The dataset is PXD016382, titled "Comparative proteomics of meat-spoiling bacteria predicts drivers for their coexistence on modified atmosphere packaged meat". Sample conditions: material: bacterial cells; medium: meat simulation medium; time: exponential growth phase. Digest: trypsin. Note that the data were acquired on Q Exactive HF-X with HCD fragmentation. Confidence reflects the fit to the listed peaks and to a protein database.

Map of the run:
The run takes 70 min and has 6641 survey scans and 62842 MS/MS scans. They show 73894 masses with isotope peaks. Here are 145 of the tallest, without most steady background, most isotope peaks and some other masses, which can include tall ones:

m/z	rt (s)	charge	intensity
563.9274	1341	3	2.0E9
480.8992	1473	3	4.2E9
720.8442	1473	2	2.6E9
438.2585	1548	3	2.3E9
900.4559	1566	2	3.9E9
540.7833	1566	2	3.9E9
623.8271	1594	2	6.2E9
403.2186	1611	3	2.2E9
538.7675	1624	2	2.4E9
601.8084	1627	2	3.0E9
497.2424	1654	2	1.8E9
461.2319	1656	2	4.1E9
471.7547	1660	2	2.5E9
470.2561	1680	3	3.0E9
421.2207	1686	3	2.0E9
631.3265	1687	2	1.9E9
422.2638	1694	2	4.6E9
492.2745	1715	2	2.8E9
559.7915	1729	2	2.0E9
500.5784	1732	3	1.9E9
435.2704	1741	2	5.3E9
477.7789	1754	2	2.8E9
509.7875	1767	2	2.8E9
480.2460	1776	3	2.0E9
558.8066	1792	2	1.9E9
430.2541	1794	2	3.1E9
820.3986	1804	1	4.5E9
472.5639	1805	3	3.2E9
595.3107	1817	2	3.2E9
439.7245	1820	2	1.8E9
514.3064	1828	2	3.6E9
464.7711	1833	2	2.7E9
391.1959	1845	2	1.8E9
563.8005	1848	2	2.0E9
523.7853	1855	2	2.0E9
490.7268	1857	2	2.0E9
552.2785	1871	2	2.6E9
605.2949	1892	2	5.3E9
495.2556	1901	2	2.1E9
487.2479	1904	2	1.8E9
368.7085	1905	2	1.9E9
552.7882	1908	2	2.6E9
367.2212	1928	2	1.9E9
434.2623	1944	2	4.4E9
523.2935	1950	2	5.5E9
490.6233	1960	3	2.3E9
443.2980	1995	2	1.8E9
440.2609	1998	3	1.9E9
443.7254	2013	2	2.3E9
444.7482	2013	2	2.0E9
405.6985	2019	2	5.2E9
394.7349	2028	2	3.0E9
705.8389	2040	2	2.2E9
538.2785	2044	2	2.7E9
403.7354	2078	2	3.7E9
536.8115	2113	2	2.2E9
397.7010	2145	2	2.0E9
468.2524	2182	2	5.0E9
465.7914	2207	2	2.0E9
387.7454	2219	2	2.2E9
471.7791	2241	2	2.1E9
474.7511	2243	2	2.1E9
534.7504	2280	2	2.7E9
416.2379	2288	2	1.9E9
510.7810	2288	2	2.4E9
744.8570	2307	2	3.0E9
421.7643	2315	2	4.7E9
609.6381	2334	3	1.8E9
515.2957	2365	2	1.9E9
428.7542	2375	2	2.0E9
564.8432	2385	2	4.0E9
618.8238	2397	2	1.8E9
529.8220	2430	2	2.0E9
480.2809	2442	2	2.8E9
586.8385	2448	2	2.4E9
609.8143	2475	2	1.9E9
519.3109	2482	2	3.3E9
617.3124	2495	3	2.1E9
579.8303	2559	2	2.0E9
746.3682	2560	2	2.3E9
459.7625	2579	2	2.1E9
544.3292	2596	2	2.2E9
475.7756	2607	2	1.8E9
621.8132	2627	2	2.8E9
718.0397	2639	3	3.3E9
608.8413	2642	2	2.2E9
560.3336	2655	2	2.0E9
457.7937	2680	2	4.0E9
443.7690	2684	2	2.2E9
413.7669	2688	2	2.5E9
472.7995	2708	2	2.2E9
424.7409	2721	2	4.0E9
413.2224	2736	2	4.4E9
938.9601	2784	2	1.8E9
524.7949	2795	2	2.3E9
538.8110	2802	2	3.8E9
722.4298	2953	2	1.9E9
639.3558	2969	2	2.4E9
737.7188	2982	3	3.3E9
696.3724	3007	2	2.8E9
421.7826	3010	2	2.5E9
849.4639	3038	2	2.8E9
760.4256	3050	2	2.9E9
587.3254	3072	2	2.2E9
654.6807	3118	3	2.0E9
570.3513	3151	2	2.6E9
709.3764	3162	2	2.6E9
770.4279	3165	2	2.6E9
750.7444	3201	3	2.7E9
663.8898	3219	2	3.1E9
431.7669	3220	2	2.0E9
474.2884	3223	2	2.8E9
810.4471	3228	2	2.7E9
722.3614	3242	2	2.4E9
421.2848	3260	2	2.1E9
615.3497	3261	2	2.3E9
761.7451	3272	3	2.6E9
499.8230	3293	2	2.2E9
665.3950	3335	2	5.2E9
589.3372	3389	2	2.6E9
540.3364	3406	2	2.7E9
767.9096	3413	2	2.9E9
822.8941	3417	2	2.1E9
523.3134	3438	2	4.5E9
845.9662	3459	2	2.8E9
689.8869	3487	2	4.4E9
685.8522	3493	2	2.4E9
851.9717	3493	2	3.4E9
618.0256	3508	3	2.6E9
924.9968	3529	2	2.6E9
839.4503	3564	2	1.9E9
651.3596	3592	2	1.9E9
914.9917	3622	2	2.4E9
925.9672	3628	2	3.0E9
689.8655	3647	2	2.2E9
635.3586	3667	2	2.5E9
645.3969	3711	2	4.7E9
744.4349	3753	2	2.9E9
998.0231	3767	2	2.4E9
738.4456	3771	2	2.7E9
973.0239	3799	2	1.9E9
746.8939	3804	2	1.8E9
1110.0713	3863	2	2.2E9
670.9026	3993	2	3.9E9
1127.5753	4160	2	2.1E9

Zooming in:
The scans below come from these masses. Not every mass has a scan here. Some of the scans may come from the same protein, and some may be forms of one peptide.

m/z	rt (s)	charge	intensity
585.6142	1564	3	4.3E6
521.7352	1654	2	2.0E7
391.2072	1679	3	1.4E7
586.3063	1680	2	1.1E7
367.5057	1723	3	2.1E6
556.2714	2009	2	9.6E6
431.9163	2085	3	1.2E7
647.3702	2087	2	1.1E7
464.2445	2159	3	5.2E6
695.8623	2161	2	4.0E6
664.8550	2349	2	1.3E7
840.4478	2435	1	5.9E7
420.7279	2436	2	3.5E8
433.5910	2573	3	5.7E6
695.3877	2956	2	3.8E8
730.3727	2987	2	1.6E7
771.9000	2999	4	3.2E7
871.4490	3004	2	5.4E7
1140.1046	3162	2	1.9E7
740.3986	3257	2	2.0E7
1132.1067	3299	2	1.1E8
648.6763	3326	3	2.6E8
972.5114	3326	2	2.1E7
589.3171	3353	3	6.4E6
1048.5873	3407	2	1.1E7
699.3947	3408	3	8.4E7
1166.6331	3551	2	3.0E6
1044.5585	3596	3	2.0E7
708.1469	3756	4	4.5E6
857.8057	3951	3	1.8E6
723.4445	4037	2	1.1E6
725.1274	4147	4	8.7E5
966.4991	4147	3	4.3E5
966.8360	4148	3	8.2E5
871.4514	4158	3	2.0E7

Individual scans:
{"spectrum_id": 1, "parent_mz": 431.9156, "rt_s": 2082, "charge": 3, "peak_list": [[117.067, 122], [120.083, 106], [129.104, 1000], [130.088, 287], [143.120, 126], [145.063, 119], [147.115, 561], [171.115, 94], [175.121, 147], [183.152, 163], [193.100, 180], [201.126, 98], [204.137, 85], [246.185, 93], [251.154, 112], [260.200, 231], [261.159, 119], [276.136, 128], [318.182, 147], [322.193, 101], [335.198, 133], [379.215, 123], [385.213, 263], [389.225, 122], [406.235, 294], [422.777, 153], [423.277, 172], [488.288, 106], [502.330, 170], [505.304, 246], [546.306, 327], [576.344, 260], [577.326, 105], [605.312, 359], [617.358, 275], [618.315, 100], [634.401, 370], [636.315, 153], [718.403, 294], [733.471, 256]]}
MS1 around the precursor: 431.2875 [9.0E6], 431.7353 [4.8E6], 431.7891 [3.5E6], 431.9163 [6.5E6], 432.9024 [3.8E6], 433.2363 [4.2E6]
Labelled peaks:
mz,ion
147.115,y1 +K
335.198,y3 +ST
406.235,y4 +A
505.304,y5 +V
576.344,y6 +A
251.154,b2 +LH
322.193,b3 +A
379.215,b4 +G
605.312,b6 +PE
718.403,b7 +I
129.104,y1-H2O
130.088,y1-NH3
ID: LHAGPEIAVASTK
Conf.: 0.99
Other candidates: -

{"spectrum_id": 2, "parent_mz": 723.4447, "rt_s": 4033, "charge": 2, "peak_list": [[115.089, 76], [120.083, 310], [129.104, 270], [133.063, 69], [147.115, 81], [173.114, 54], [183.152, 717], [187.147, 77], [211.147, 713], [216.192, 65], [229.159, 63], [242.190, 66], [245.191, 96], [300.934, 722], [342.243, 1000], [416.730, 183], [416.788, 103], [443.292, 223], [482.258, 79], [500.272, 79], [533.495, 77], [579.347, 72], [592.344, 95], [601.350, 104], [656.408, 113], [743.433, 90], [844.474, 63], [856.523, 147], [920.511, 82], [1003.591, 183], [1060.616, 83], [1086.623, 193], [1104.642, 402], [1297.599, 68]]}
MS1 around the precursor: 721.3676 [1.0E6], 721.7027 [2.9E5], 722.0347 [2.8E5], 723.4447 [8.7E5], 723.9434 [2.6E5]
Labelled peaks:
mz,ion
245.191,y2 +IL
342.243,y3 +P
443.292,y4 +T
242.190,b2 +IK
656.408,b6
743.433,b7 +S
856.523,b8 +L
1003.591,b9 +F
1104.642,b10 +T
601.350,b11++ +P
1086.623,b10-H2O
592.344,b11-H2O++
183.152,int. PI-CO
211.147,int. PI
120.083,imm. F
ID: IKETLASLFTPIL
Conf.: 0.99
Other candidates: -

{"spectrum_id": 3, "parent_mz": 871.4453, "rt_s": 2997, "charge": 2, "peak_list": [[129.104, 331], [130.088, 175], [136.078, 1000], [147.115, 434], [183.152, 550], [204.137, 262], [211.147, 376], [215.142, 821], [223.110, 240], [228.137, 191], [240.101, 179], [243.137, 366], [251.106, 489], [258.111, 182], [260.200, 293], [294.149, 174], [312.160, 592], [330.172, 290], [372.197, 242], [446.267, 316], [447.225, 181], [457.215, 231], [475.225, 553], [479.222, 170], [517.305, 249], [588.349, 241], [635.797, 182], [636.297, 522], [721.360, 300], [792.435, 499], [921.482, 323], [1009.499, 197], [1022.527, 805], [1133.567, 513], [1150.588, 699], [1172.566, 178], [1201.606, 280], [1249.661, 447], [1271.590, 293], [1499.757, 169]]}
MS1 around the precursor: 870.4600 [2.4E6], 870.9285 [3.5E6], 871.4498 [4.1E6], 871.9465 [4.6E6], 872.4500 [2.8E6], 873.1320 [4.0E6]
Labelled peaks:
mz,ion
147.115,y1 +K
260.200,y2 +L
446.267,y4 +GE
517.305,y5 +A
588.349,y6 +A
792.435,y8 +GF
921.482,y9 +E
1022.527,y10 +T
1150.588,y11 +Q
1249.661,y12 +V
1499.757,y14 +SY
243.137,b2 +EI
330.172,b3 +S
129.104,y1-H2O
130.088,y1-NH3
1133.567,y11-NH3
312.160,b3-H2O
475.225,b4-H2O
215.142,a2
223.110,int. SY-CO
228.137,int. VQ
240.101,int. AGE-H2O
251.106,int. SY
258.111,int. AGE
136.078,imm. Y
ID: EISYVQTEGFAAGELK
Conf.: 0.99
Other candidates: -

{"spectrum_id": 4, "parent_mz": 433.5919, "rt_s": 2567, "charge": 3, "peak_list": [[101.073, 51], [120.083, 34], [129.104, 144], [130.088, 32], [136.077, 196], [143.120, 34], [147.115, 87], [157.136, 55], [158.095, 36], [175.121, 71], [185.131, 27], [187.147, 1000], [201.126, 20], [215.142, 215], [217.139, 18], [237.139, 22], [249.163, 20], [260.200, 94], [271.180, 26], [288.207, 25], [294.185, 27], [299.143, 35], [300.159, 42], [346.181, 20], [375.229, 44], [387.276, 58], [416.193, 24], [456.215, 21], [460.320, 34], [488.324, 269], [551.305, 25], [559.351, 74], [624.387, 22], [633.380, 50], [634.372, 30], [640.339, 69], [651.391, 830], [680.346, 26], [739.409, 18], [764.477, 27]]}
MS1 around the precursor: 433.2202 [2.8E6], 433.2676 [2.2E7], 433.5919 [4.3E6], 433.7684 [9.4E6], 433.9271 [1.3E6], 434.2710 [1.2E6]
Labelled peaks:
mz,ion
147.115,y1 +K
260.200,y2 +I
375.229,y3 +D
559.351,y5 +AI
185.131,b2 +AL
640.339,b6
739.409,b7 +V
129.104,y1-H2O
130.088,y1-NH3
157.136,a2
ID: ALKPDDVAIDIK isolated at M+1
Conf.: 0.90
Other candidates: -

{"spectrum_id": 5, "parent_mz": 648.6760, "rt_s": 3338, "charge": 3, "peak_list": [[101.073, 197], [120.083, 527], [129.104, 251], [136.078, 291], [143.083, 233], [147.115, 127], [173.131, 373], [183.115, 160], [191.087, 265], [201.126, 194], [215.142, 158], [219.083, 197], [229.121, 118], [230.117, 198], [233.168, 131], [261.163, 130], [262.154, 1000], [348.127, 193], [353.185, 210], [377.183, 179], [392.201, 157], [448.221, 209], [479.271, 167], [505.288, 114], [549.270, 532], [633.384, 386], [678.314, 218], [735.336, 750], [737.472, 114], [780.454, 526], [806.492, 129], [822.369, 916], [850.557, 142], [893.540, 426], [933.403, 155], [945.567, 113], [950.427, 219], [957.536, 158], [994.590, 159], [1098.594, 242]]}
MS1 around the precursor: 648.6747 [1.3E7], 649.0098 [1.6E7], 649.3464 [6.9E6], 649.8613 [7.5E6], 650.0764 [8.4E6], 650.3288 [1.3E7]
Labelled peaks:
mz,ion
262.154,y2 +SR
377.183,y3 +D
448.221,y4 +A
549.270,y5 +T
678.314,y6 +E
735.336,y7 +G
822.369,y8 +S
950.427,y9 +Q
633.384,b5
780.454,b6 +F
893.540,b7 +L
994.590,b8 +T
933.403,y9-NH3
215.142,int. LT
230.117,int. TQ
233.168,int. FI-CO
261.163,int. FI
392.201,int. PFF
505.288,int. PFFI
101.073,imm. Q
120.083,imm. F
ID: KPFFIFLTQSGETADSR
Conf.: 0.99
Other candidates: -

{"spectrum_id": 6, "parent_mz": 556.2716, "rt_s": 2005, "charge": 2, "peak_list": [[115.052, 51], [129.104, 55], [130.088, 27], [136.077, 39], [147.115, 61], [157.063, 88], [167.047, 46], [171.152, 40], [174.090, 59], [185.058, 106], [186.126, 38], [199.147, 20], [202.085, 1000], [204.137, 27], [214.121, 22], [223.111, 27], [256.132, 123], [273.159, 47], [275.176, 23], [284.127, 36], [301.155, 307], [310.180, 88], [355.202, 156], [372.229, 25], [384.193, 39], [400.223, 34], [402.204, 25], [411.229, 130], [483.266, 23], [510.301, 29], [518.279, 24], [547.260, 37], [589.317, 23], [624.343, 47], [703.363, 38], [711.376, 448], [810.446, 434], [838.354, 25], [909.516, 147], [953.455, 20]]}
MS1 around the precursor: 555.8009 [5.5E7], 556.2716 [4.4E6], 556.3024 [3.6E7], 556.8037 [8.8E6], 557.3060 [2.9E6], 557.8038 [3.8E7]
Labelled peaks:
mz,ion
147.115,y1 +K
204.137,y2 +G
275.176,y3 +A
518.279,y5 +GW
589.317,y6 +A
703.363,y7 +N
953.455,y9 +SY
129.104,y1-H2O
130.088,y1-NH3
186.126,y2-H2O
547.260,precursor-H2O++
136.077,imm. Y
ID: GTSYNAGWAGK
Conf.: 0.90
Other candidates: -

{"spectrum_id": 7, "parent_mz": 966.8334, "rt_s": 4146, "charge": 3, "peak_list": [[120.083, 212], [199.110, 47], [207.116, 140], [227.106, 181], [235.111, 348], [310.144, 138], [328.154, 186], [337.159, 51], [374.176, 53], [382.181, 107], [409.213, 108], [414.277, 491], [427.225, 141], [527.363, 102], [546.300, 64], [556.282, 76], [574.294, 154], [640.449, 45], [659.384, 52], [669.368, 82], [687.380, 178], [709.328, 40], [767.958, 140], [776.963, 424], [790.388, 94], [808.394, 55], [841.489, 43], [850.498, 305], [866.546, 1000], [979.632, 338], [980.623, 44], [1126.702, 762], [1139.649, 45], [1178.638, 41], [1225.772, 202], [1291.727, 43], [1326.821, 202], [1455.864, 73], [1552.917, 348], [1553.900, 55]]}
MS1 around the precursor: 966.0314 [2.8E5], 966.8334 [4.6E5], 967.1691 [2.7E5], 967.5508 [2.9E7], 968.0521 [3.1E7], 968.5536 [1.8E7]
Labelled peaks: none
ID: no confident match

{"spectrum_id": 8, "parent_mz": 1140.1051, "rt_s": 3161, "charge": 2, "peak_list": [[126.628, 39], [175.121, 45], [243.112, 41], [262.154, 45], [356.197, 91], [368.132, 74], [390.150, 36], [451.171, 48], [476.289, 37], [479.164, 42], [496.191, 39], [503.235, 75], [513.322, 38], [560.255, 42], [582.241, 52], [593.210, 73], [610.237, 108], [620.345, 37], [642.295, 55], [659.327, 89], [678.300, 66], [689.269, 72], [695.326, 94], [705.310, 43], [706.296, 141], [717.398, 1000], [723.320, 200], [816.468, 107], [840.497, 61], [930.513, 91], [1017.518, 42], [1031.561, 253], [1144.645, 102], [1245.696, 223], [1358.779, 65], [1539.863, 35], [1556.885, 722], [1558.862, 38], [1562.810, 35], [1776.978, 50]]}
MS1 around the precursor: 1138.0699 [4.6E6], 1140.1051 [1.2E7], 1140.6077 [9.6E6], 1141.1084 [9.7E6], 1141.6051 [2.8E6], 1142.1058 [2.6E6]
Labelled peaks:
mz,ion
175.121,y1 +R
262.154,y2 +S
476.289,y4 +TL
620.345,y6 +GS
717.398,y7 +P
816.468,y8 +V
930.513,y9 +N
1031.561,y10 +T
1144.645,y11 +I
1245.696,y12 +T
1358.779,y13 +L
1556.885,y15 +PT
1776.978,y17 +GY
356.197,b3 +INQ
503.235,b4 +M[+15.9949]
560.255,b5 +G
723.320,b6 +Y
1562.810,b14
1539.863,y15-NH3
659.327,b6-CH4SO
705.310,b6-H2O
706.296,b6-NH3
695.326,a6
243.112,int. NQ
368.132,int. M[+15.9949]GY
390.150,int. NQM[+15.9949]
496.191,int. QM[+15.9949]GY
ID: INQM[+15.9949]GYPTLTITNVPGSTLSR
Conf.: 0.99
Other candidates: -

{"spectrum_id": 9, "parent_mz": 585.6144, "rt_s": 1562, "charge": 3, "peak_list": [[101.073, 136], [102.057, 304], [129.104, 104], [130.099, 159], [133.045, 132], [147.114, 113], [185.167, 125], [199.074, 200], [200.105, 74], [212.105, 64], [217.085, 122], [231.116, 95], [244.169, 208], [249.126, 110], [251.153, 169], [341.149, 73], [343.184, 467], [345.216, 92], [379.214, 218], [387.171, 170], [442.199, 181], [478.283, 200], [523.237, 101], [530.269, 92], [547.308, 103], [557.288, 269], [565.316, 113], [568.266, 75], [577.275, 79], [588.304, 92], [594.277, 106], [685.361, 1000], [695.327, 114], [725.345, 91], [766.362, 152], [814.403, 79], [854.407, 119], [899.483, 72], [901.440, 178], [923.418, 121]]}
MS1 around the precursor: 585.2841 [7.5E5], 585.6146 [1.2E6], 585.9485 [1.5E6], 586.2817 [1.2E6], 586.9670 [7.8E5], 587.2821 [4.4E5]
Labelled peaks:
mz,ion
147.114,y1 +K
244.169,y2 +P
345.216,y3 +T
588.304,y5 +NE
685.361,y6 +P
343.184,y6++
814.403,y7 +E
901.440,y8 +S
251.153,b2 +IH
379.214,b3 +Q
478.283,b4 +V
565.316,b5 +S
725.345,b6 +C[+57.0215]
129.104,y1-H2O
547.308,b5-H2O
923.418,b8-H2O
199.074,int. ES-H2O
212.105,int. PN
217.085,int. ES
341.149,int. EPN
442.199,int. PNET
101.073,imm. Q
102.057,imm. E
133.045,imm. C(cam)
ID: IHQVSC[+57.0215]ESEPNETPK
Conf.: 0.99
Other candidates: -

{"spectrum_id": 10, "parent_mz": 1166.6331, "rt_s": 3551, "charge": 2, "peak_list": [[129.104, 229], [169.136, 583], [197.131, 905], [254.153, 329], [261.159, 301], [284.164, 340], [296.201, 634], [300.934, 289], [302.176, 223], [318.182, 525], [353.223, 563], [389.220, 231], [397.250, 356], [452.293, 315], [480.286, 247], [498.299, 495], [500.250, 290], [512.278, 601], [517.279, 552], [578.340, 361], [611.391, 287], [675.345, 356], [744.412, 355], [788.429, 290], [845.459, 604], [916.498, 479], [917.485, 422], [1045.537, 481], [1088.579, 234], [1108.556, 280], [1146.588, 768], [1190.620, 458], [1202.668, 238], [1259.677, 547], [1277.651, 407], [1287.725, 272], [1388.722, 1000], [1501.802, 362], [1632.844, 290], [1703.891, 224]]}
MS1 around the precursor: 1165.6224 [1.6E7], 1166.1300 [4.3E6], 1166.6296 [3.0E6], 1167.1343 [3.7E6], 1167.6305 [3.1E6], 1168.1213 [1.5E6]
Labelled peaks:
mz,ion
318.182,y3 +NGK
578.340,y5 +FI
1190.620,y11
1277.651,y12 +S
1632.844,y16
1703.891,y17 +A
302.176,b3 +STL
129.104,y1-H2O
788.429,y7-H2O
845.459,y8-H2O
1501.802,y14-NH3
284.164,b3-H2O
397.250,b4-H2O
498.299,b5-H2O
611.391,b6-H2O
ID: STLLTIAGGLQSPTEGEVFINGK
Conf.: 0.90
Other candidates: -

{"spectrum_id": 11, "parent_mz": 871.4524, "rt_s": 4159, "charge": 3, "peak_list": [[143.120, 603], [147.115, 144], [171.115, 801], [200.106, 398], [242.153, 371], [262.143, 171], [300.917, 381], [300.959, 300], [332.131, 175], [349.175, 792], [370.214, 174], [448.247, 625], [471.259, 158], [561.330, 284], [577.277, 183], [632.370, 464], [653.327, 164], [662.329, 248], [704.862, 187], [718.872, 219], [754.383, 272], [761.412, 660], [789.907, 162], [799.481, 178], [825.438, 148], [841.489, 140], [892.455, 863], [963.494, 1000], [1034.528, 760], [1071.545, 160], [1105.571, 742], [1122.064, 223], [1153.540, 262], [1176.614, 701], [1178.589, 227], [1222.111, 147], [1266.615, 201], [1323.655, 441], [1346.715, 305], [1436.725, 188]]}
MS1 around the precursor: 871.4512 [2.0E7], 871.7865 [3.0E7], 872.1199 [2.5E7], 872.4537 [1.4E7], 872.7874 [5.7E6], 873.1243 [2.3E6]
Labelled peaks:
mz,ion
147.115,y1 +K
262.143,y2 +D
349.175,y3 +S
448.247,y4 +V
561.330,y5 +I
632.370,y6 +A
761.412,y7 +E
892.455,y8 +M
963.494,y9 +A
1034.528,y10 +A
1105.571,y11 +A
1176.614,y12 +A
1346.715,y14 +GI
1071.545,y21++
1122.064,y22++ +T
171.115,b2 +GL
242.153,b3 +A
370.214,b4 +Q
471.259,b5 +T
1153.540,b11
577.277,b11++
1266.615,b12 +I
1323.655,b13 +G
662.329,b13++
1436.725,b14 +I
718.872,b14++
754.383,b15++ +A
789.907,b16++ +A
825.438,b17++ +A
653.327,b13-H2O++
143.120,a2
200.106,int. AQ
332.131,int. AME
ID: GLAQTVDMAHEIGIAAAAMEAIVSDK
Conf.: 0.99
Other candidates: -

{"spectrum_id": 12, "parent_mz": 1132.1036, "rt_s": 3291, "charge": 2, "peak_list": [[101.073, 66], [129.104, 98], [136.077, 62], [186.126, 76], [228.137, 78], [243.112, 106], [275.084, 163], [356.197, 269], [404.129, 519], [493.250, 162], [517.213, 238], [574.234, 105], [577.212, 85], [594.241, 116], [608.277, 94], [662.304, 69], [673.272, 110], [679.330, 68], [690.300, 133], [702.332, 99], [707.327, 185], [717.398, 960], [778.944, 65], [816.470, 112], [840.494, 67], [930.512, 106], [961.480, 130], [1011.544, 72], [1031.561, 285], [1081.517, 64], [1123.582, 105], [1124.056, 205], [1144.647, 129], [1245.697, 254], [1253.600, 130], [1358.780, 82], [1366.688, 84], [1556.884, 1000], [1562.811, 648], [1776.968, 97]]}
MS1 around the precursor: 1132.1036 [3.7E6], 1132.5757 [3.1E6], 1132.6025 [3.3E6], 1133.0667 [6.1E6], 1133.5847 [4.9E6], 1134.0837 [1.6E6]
Against scan 8, the neutral mass is about 16.00 Da lighter. Shared peaks include scan 8's y8, y9, y10, y11, y12, y13, y15 and y17. Moved by the same mass: scan 8's b6 to 707.327.
Labelled peaks:
mz,ion
717.398,y7
816.470,y8 +V
930.512,y9 +N
1031.561,y10 +T
1144.647,y11 +I
1245.697,y12 +T
1358.780,y13 +L
1556.884,y15 +PT
778.944,y15++
1776.968,y17 +GY
228.137,b2 +IN
356.197,b3 +Q
707.327,b6 +MGY
690.300,b6-NH3
679.330,a6
1123.582,precursor-NH3++
243.112,int. NQ
101.073,imm. Q
136.077,imm. Y
ID: INQMGYPTLTITNVPGSTLSR
Conf.: 0.99
Other candidates: -

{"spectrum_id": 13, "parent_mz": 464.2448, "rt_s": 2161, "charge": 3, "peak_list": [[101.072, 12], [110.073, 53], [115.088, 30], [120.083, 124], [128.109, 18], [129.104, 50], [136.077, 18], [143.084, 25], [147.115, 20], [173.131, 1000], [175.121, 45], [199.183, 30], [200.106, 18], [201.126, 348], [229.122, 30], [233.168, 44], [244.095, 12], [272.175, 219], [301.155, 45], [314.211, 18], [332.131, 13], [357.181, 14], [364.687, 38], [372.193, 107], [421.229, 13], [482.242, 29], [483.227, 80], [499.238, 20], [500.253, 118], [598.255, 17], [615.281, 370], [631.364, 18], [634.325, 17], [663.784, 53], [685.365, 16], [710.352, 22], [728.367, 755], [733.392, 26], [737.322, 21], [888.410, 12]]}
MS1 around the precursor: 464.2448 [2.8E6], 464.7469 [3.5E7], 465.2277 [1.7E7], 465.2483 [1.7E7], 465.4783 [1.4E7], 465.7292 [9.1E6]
Labelled peaks:
mz,ion
175.121,y1 +R
634.325,y5
733.392,y6 +V
143.084,b2 +AA
115.088,a2
ID: AAAMEAIVSDKER
Conf.: 0.35
Other candidates: -

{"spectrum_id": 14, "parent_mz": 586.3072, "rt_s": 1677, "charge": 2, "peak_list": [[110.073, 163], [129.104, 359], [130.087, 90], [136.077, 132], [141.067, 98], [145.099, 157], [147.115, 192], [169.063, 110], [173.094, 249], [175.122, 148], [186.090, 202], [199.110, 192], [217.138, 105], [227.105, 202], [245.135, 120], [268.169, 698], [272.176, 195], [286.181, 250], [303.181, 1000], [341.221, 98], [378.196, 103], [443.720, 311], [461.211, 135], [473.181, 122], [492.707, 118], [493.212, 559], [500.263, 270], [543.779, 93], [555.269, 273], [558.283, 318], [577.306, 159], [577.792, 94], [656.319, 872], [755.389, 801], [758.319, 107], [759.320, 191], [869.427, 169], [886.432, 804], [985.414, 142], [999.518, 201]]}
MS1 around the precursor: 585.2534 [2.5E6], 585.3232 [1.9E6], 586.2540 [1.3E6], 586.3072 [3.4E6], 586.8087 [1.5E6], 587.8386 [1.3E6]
Labelled peaks:
mz,ion
175.122,y1 +R
303.181,y2 +Q
555.269,y4 +HD
656.319,y5 +T
755.389,y6 +V
378.196,y6++
886.432,y7 +M
443.720,y7++
999.518,y8 +I
500.263,y8++
173.094,b2 +AT
286.181,b3 +I
869.427,b8
268.169,b3-H2O
145.099,a2
577.306,precursor-H2O++
577.792,precursor-NH3++
217.138,int. IM-CO
245.135,int. IM
110.073,imm. H
ID: ATIMVTHDQR
Conf.: 0.99
Other candidates: -

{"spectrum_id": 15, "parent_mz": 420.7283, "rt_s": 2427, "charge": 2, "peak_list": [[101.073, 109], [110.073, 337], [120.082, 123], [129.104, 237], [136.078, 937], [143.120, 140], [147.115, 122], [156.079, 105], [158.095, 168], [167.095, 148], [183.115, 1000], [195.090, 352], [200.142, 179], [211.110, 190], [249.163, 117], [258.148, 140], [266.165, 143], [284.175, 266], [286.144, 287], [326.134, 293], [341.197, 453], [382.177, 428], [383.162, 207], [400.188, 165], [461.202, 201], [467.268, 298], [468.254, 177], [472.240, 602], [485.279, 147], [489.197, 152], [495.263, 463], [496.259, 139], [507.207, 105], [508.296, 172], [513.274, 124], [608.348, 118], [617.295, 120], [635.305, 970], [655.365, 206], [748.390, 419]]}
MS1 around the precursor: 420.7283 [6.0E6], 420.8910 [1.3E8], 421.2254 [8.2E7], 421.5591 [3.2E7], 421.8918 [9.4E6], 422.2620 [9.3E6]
Labelled peaks:
mz,ion
508.296,y4
655.365,y5 +F
158.095,a2
120.082,imm. F
136.078,imm. Y
ID: NAFYIGR
Conf.: 0.90
Other candidates: -

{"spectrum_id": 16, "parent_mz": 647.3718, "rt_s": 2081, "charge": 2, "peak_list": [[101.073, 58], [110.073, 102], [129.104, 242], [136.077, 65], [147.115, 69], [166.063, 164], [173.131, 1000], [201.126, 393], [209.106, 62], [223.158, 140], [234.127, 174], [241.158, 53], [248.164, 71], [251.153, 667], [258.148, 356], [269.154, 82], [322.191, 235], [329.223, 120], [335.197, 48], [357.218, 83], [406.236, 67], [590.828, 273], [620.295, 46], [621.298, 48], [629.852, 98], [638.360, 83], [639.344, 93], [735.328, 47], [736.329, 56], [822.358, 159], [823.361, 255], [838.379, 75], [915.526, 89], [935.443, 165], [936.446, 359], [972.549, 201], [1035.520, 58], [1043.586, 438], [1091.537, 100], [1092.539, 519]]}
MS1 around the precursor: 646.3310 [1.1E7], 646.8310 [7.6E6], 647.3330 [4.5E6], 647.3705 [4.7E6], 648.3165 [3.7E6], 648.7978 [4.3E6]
Same neutral mass as scan 1, at another charge and at about the same time. The peaks in common include scan 1's b2, b3, y1, y3 and y4.
Labelled peaks:
mz,ion
147.115,y1 +K
248.164,y2 +T
335.197,y3 +S
406.236,y4 +A
915.526,y9
972.549,y10 +G
1043.586,y11 +A
590.828,y12++ +H
251.153,b2 +LH
322.191,b3 +A
129.104,y1-H2O
223.158,a2
638.360,precursor-H2O++
258.148,int. VAS
110.073,imm. H
ID: LHAGPEIAVASTK
Conf.: 0.99
Other candidates: -

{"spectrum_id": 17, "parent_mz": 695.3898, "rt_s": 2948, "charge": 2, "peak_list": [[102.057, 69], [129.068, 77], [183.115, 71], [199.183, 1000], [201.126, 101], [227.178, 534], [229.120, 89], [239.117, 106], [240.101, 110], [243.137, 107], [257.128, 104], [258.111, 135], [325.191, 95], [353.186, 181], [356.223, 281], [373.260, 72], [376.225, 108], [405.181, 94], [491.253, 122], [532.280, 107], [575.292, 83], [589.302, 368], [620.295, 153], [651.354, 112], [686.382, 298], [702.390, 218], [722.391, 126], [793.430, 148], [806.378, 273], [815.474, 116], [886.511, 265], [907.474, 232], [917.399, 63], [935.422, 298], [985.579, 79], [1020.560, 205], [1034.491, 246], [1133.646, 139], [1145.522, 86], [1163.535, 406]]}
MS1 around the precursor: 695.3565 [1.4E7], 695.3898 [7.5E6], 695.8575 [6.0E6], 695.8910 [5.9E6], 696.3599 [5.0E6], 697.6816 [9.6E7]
Labelled peaks:
mz,ion
532.280,y6
589.302,y7 +G
702.390,y8 +I
815.474,y9 +I
886.511,y10 +A
985.579,y11 +V
129.068,b2 +AG
258.111,b3 +E
405.181,b4 +F
575.292,b6 +VA
651.354,y14-NH3++
240.101,b3-H2O
686.382,precursor-H2O++
102.057,imm. E
ID: AGEFVAIIGPSGSGK
Conf.: 0.90
Other candidates: -
Likely also present: QQILNAAYDVVR, charge 2, m/z 695.38; its peaks: b2 257.128, y3 373.260, y6 722.391, y7 793.430, y8 907.474, y9 1020.560, y10 1133.646

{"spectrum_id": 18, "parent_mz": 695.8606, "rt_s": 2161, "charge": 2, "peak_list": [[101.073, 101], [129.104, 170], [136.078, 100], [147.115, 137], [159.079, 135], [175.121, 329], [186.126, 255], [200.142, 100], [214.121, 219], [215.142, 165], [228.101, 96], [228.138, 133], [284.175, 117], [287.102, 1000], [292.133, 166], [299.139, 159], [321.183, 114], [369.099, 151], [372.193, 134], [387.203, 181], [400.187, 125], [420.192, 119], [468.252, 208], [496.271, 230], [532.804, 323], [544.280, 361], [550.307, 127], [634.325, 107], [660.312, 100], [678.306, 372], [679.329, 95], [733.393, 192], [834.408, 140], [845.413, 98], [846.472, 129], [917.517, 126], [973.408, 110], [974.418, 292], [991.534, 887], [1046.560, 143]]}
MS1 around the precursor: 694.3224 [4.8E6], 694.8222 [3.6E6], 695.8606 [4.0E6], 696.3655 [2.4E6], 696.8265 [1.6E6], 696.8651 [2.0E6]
Labelled peaks:
mz,ion
175.121,y1 +R
634.325,y5
733.393,y6 +V
846.472,y7 +I
917.517,y8 +A
1046.560,y9 +E
214.121,b3 +AAA
544.280,b11++
186.126,a3
ID: AAAMEAIVSDKER
Conf.: 0.99
Other candidates: -

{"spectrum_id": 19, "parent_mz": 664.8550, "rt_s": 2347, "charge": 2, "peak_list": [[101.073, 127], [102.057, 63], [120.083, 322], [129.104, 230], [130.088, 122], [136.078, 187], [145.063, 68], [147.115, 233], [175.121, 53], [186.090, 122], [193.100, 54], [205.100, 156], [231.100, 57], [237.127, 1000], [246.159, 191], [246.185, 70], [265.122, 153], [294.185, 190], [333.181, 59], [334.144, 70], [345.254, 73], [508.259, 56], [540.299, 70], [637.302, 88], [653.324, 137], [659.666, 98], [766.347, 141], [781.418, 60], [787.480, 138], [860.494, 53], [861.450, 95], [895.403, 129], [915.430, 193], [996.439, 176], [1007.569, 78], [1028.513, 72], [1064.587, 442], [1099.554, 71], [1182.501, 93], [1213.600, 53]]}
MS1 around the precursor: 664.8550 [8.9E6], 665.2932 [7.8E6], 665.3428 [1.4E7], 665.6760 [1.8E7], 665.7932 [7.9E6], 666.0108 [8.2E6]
Labelled peaks:
mz,ion
147.115,y1 +K
246.185,y2 +V
345.254,y3 +V
787.480,y7
1007.569,y9 +GY
1064.587,y10 +G
265.122,b2 +TY
129.104,y1-H2O
130.088,y1-NH3
237.127,a2
101.073,imm. Q
136.078,imm. Y
ID: TYGGYSQNIVVK
Conf.: 0.99
Other candidates: -
Likely also present: FGETEEEFDAR, charge 2, m/z 665.29; its peaks: y1 175.121, b2 205.100, y2 246.159, b3 334.144, y4 508.259, y5 637.302, y6 766.347, y8 996.439, y10 1182.501

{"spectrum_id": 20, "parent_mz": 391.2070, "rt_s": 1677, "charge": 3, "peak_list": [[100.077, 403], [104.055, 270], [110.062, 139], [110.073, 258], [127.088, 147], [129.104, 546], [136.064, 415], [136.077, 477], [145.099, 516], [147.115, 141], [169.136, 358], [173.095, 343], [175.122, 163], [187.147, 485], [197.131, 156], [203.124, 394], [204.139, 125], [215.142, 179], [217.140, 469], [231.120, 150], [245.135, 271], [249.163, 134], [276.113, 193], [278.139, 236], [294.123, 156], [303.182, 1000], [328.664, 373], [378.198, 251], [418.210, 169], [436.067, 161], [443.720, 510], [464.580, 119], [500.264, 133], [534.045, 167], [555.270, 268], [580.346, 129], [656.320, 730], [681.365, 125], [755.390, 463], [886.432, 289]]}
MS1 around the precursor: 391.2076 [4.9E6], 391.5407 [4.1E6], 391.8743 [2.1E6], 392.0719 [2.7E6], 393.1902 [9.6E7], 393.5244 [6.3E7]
Same neutral mass as scan 14, in a different charge state and at about the same time. Shared peaks include that scan's y2, y4, y5, y6, y6++, y7, y7++ and y8++.
Labelled peaks:
mz,ion
175.122,y1 +R
303.182,y2 +Q
418.210,y3 +D
555.270,y4 +H
278.139,y4++
656.320,y5 +T
328.664,y5++
755.390,y6 +V
378.198,y6++
886.432,y7 +M
443.720,y7++
500.264,y8++ +I
173.095,b2 +AT
145.099,a2
187.147,int. TI-CO
197.131,int. TI-H2O
203.124,int. MV-CO
215.142,int. TI
217.140,int. IM-CO
231.120,int. MV
245.135,int. IM
104.055,imm. M
110.073,imm. H
ID: ATIMVTHDQR
Conf.: 0.99
Other candidates: -

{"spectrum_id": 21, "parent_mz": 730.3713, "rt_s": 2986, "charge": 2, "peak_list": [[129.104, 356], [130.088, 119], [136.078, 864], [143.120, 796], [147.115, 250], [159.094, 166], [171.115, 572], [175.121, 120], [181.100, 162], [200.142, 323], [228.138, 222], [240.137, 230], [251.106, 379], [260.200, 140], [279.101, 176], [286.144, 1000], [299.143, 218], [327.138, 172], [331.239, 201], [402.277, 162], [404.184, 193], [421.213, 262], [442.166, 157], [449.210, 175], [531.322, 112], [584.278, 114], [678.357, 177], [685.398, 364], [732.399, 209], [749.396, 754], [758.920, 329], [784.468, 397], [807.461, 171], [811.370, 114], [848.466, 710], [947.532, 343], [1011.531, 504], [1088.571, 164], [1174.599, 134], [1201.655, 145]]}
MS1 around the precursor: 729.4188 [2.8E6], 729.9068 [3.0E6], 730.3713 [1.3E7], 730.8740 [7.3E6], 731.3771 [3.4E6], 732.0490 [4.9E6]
Labelled peaks:
mz,ion
147.115,y1 +K
260.200,y2 +L
331.239,y3 +A
402.277,y4 +A
531.322,y5 +E
678.357,y6 +M[+15.9949]
749.396,y7 +A
848.466,y8 +V
1011.531,y9 +Y
1174.599,y10 +Y
171.115,b2 +GL
286.144,b3 +D
449.210,b4 +Y
129.104,y1-H2O
130.088,y1-NH3
685.398,y7-CH4SO
784.468,y8-CH4SO
947.532,y9-CH4SO
143.120,a2
421.213,a4
251.106,int. DY-CO
279.101,int. DY
299.143,int. YY-CO
327.138,int. YY
442.166,int. DYY
136.078,imm. Y
ID: GLDYYVAM[+15.9949]EAALK
Conf.: 0.99
Other candidates: -

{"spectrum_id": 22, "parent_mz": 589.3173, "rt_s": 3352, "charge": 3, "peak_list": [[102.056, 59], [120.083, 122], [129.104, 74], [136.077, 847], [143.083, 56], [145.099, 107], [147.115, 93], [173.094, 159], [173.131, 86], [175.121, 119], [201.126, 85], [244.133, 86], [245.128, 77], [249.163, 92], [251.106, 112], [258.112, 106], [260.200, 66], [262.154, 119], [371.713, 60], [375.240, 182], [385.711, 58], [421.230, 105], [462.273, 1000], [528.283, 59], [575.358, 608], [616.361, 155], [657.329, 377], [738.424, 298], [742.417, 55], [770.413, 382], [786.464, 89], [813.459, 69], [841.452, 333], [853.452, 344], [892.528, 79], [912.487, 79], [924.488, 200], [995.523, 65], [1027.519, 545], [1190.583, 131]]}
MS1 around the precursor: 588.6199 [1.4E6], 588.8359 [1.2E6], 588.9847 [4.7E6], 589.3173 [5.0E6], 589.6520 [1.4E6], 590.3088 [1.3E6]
Labelled peaks:
mz,ion
175.121,y1 +R
262.154,y2 +S
375.240,y3 +I
462.273,y4 +S
575.358,y5 +L
738.424,y6 +Y
853.452,y7 +D
924.488,y8 +A
995.523,y9 +A
528.283,b4
657.329,b5 +E
770.413,b6 +L
385.711,b6++
841.452,b7 +A
421.230,b7++
912.487,b8 +A
1027.519,b9 +D
1190.583,b10 +Y
245.128,y2-NH3
102.056,a1
742.417,a6
813.459,a7
143.083,int. AA
173.131,int. LS-CO
201.126,int. LS
258.112,int. AAD
136.077,imm. Y
ID: ERLEELAADYLSISR isolated at M+1
Conf.: 0.99
Other candidates: -

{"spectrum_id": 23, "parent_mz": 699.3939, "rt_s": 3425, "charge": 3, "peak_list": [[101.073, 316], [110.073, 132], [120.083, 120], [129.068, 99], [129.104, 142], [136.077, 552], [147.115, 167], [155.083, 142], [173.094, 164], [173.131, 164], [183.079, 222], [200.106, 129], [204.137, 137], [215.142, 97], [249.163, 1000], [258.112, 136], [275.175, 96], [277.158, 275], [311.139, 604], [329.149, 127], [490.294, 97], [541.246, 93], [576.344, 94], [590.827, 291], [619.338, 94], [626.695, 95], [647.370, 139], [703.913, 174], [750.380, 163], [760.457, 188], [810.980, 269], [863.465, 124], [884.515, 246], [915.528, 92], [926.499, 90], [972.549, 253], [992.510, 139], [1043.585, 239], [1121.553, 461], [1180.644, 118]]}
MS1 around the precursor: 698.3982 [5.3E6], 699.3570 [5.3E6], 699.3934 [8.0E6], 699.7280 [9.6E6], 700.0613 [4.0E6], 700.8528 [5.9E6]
Against scan 16, the neutral mass is about 802.43 Da heavier. The peaks in common include that scan's y1, y9, y10, y11 and y12++.
Labelled peaks:
mz,ion
147.115,y1 +K
576.344,y6
915.528,y9 +PEI
972.549,y10 +G
1043.585,y11 +A
1180.644,y12 +H
590.827,y12++
647.370,y13++ +L
703.913,y14++ +L
760.457,y15++ +L
810.980,y16++ +T
884.515,y17++ +F
329.149,b3 +EAQ
129.104,y1-H2O
183.079,b2-H2O
311.139,b3-H2O
173.094,a2
129.068,int. AG
155.083,int. GP
200.106,int. AQ
215.142,int. TL
101.073,imm. Q
110.073,imm. H
120.083,imm. F
ID: EAQFTLLLHAGPEIAVASTK
Conf.: 0.99
Other candidates: -

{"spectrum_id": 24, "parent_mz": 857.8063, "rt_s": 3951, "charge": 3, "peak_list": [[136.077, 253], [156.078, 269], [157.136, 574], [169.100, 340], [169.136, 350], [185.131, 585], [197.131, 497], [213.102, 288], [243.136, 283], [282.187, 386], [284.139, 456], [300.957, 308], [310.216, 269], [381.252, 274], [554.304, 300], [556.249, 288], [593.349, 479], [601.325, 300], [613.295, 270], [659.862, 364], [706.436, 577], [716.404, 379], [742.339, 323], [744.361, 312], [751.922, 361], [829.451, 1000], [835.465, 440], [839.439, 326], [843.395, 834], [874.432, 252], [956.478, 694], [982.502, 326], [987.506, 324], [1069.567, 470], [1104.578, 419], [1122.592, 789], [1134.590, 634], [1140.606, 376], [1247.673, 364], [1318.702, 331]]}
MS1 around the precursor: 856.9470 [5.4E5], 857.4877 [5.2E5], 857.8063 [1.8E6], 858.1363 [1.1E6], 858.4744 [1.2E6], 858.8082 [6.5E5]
Labelled peaks:
mz,ion
156.078,y1 +H
213.102,y2 +G
284.139,y3 +A
613.295,y6 +ESI
742.339,y7 +E
843.395,y8 +T
956.478,y9 +I
1069.567,y10 +I
1140.606,y11 +A
593.349,b6
706.436,b7 +I
835.465,b8 +E
1122.592,b11 +EGT
1318.702,b13 +PV
659.862,b13++
716.404,b14++ +I
751.922,b15++ +A
1104.578,b11-H2O
601.325,b12-H2O++
157.136,int. IA-CO
169.136,int. PV-CO
185.131,int. IA
197.131,int. PV
243.136,int. IE
310.216,int. PVI
381.252,int. PVIA
ID: HGTIALIEEGTPVIAIITEESIAGH
Conf.: 0.99
Other candidates: -

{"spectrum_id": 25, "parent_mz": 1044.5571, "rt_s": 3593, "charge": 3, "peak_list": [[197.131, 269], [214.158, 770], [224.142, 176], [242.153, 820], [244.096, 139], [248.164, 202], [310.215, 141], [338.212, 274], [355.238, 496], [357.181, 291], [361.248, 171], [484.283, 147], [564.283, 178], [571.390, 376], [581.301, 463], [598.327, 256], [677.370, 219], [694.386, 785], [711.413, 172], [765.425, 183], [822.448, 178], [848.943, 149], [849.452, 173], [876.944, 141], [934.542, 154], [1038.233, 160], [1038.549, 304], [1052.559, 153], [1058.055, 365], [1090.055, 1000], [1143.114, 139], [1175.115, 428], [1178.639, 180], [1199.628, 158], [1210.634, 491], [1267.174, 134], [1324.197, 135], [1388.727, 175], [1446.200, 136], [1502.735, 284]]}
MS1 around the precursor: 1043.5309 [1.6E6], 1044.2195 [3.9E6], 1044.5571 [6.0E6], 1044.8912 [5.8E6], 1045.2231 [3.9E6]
Labelled peaks:
mz,ion
248.164,y2 +TK
361.248,y3 +L
571.390,y5 +PL
1052.559,y9
1199.628,y10 +F
1502.735,y13 +SSE
876.944,y15++ +HL
1090.055,y19++
1175.115,y21++ +GI
1210.634,y22++ +A
1267.174,y23++ +L
1324.197,y24++ +N
1388.727,y25++ +E
242.153,b2 +QL
355.238,b3 +I
484.283,b4 +E
598.327,b5 +N
711.413,b6 +L
1058.055,y19-CH4SO++
1143.114,y21-CH4SO++
224.142,b2-H2O
338.212,b3-NH3
581.301,b5-NH3
694.386,b6-NH3
765.425,b7-NH3
822.448,b8-NH3
934.542,b9-H2O
214.158,a2
1038.549,precursor-NH3+++
244.096,int. EN
357.181,int. IEN
564.283,int. PTEVH
677.370,int. PTEVHL
ID: QLIENLAGIPTEVHLSSEFGYNM[+15.9949]PLLTK isolated at M+1
Conf.: 0.99
Other candidates: -

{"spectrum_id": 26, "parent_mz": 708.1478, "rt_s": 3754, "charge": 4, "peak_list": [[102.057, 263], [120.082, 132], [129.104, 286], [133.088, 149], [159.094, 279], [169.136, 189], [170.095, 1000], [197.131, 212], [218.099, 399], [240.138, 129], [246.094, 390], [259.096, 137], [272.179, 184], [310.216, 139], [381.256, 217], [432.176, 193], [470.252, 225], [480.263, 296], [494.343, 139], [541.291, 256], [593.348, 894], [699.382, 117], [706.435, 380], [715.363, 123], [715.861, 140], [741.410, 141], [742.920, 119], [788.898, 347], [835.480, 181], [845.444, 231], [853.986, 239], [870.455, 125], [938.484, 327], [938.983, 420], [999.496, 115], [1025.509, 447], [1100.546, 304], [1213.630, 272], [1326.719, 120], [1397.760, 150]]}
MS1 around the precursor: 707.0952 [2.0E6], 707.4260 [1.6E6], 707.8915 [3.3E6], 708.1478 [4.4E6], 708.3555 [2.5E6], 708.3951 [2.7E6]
Labelled peaks:
mz,ion
470.252,y4
541.291,y5 +A
741.410,y7 +SI
870.455,y8 +E
999.496,y9 +E
1100.546,y10 +T
1213.630,y11 +I
1326.719,y12 +I
1397.760,y13 +A
699.382,y13++
853.986,y16++ +PVI
480.263,b5
593.348,b6 +L
706.435,b7 +I
835.480,b8 +E
742.920,b15-H2O++
310.216,int. PVI
381.256,int. PVIA
494.343,int. PVIAI
102.057,imm. E
ID: HGTIALIEEGTPVIAIITEESIAGHTR isolated at M+1
Conf.: 0.99
Other candidates: -

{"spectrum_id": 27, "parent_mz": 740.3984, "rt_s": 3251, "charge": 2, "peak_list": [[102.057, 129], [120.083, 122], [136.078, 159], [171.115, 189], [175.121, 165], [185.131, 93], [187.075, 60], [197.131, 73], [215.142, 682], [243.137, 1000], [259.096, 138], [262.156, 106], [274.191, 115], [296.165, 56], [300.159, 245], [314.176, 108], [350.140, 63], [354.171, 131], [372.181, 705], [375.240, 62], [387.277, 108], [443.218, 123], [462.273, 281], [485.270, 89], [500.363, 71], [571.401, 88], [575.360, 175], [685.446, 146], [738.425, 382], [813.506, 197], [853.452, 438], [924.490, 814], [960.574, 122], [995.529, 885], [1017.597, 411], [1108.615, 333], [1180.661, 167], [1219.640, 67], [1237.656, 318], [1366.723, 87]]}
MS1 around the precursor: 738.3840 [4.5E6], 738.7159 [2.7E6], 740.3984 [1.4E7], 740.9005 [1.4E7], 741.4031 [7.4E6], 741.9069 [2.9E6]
Labelled peaks:
mz,ion
175.121,y1 +R
262.156,y2 +S
375.240,y3 +I
462.273,y4 +S
575.360,y5 +L
738.425,y6 +Y
853.452,y7 +D
924.490,y8 +A
995.529,y9 +A
1108.615,y10 +L
1237.656,y11 +E
243.137,b2 +LE
372.181,b3 +E
485.270,b4 +L
1219.640,y11-H2O
354.171,b3-H2O
215.142,a2
185.131,int. LA
187.075,int. AD
259.096,int. EE
296.165,int. ELA-H2O
314.176,int. ELA
350.140,int. ADY
443.218,int. EELA
102.057,imm. E
136.078,imm. Y
ID: LEELAADYLSISR
Conf.: 0.99
Other candidates: -
Likely also present: LGEYGFQNALIVR, charge 2, m/z 740.41; its peaks: b2 171.115, y2 274.191, b3 300.159, y3 387.277, y4 500.363, y5 571.401, y6 685.446, y7 813.506, y8 960.574, y9 1017.597, y10 1180.661, y12 1366.723

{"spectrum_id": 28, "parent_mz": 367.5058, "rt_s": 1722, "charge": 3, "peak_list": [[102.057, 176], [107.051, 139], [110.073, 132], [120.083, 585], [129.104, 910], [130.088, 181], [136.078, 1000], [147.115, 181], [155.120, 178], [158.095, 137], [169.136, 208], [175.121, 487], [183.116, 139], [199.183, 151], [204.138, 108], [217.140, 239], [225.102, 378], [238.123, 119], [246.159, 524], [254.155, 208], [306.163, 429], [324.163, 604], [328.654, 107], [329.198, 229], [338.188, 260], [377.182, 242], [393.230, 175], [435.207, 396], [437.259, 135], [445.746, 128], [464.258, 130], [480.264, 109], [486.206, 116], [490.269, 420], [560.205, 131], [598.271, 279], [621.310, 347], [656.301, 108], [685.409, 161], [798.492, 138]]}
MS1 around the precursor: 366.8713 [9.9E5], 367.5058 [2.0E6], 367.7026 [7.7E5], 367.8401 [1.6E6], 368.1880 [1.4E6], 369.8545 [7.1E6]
Labelled peaks:
mz,ion
175.121,y1 +R
306.163,y2 +M
435.207,y3 +E
598.271,y4 +Y
158.095,y1-NH3
486.206,b4-NH3
136.078,imm. Y
ID: C[+57.0215]DKVYEMR
Conf.: 0.99
Other candidates: -

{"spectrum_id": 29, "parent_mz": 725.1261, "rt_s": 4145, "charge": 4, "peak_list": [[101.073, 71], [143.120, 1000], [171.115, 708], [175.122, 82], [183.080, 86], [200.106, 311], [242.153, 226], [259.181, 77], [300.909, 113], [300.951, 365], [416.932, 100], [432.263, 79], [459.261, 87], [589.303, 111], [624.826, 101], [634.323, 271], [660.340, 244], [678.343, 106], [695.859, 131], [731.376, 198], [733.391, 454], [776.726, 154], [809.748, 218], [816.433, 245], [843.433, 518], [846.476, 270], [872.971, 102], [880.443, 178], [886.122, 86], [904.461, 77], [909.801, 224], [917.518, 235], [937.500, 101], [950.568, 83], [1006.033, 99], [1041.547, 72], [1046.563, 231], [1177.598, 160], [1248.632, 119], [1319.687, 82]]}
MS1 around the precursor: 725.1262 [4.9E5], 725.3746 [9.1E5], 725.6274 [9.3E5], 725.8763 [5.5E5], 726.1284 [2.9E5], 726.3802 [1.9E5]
Relative to scan 11, the neutral mass is about 285.14 Da heavier. Shared peaks include scan 11's b2 and b3. Moved by the same mass: scan 11's y1 to 432.263 (y3 here), y3 to 634.323 (y5 here), y4 to 733.391 (y6 here), y5 to 846.476 (y7 here), y6 to 917.518 (y8 here).
Labelled peaks:
mz,ion
175.122,y1 +R
432.263,y3 +KE
634.323,y5 +SD
733.391,y6 +V
846.476,y7 +I
917.518,y8 +A
459.261,y8++
1046.563,y9 +E
1177.598,y10 +M
589.303,y10++
1248.632,y11 +A
624.826,y11++
1319.687,y12 +A
660.340,y12++
695.859,y13++ +A
731.376,y14++ +A
816.433,y16++ +GI
872.971,y17++ +I
937.500,y18++ +E
1006.033,y19++ +H
1041.547,y20++ +A
776.726,y22+++ +DM
809.748,y23+++ +V
843.433,y24+++ +T
886.122,y25+++ +Q
909.801,y26+++ +A
171.115,b2 +GL
242.153,b3 +A
143.120,a2
200.106,int. AQ
101.073,imm. Q
ID: GLAQTVDMAHEIGIAAAAMEAIVSDKER
Conf.: 0.99
Other candidates: -

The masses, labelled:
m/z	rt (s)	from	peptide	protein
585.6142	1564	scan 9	IHQVSC[+57.0215]ESEPNETPK	cls
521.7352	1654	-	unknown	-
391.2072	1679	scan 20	ATIMVTHDQR	Putative hemin import ATP-binding protein HrtA (A0AAW9K4P1)
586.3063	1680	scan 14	ATIMVTHDQR	Putative hemin import ATP-binding protein HrtA (A0AAW9K4P1)
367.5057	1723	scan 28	C[+57.0215]DKVYEMR	Putative hemin import ATP-binding protein HrtA (A0AAW9K4P1)
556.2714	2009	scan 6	GTSYNAGWAGK	glmS
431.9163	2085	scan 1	LHAGPEIAVASTK	glmS
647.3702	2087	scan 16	LHAGPEIAVASTK	glmS
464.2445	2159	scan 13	AAAMEAIVSDKER (only a guess)	glmS, if the peptide is right
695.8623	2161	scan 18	AAAMEAIVSDKER	glmS
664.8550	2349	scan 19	TYGGYSQNIVVK	NAD(P)-dependent alcohol dehydrogenase (A0AAW9KB76)
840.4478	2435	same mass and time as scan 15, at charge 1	NAFYIGR	glmS
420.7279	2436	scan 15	NAFYIGR	glmS
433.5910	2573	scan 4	ALKPDDVAIDIK isolated at M+1	NAD(P)-dependent alcohol dehydrogenase (A0AAW9KB76)
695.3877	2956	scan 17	AGEFVAIIGPSGSGK	Putative hemin import ATP-binding protein HrtA (A0AAW9K4P1)
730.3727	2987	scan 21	GLDYYVAM[+15.9949]EAALK	glmS
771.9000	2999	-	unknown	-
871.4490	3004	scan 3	EISYVQTEGFAAGELK	glmS
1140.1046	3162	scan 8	INQM[+15.9949]GYPTLTITNVPGSTLSR	glmS
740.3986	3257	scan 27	LEELAADYLSISR	glmS
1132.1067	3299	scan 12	INQMGYPTLTITNVPGSTLSR	glmS
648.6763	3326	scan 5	KPFFIFLTQSGETADSR	glmS
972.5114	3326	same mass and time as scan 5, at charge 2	KPFFIFLTQSGETADSR	glmS
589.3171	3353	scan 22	ERLEELAADYLSISR isolated at M+1	glmS
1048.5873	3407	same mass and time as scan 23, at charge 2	EAQFTLLLHAGPEIAVASTK	glmS
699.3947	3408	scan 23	EAQFTLLLHAGPEIAVASTK	glmS
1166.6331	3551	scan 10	STLLTIAGGLQSPTEGEVFINGK	Putative hemin import ATP-binding protein HrtA (A0AAW9K4P1)
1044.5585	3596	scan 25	QLIENLAGIPTEVHLSSEFGYNM[+15.9949]PLLTK isolated at M+1	glmS
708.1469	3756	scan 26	HGTIALIEEGTPVIAIITEESIAGHTR isolated at M+1	glmS
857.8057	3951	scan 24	HGTIALIEEGTPVIAIITEESIAGH	glmS
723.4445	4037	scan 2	IKETLASLFTPIL	cls
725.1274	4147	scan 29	GLAQTVDMAHEIGIAAAAMEAIVSDKER	glmS
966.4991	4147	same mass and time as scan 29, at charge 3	GLAQTVDMAHEIGIAAAAMEAIVSDKER	glmS
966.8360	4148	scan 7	unknown	-
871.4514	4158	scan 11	GLAQTVDMAHEIGIAAAAMEAIVSDK	glmS

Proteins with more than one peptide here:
- Scans 1, 3, 5, 6, 8, 11, 12, 15, 16, 18, 21, 22, 23, 24, 25, 26, 27 and 29: 16 peptides of Glutamine--fructose-6-phosphate aminotransferase [isomerizing] (glmS, A0AAW9JYT9). These scans cover residues 301-356, 362-402, 423-483 and 486-528 of its 602 residues. Scan 13 may belong here too.
- Scans 2 and 9: 2 peptides of Cardiolipin synthase (cls, A0AAW9K3Y1). These scans cover residues 104-118 and 494-506 of its 506 residues.
- Scans 4 and 19: 2 peptides of NAD(P)-dependent alcohol dehydrogenase (RAK27_17310, A0AAW9KB76). These scans cover residues 29-40 and 130-141 of its 350 residues.
- Scans 10, 14, 17, 20 and 28: 4 peptides of Putative hemin import ATP-binding protein HrtA (RAK27_12800, A0AAW9K4P1). These scans cover residues 32-69, 194-203 and 208-215 of its 222 residues.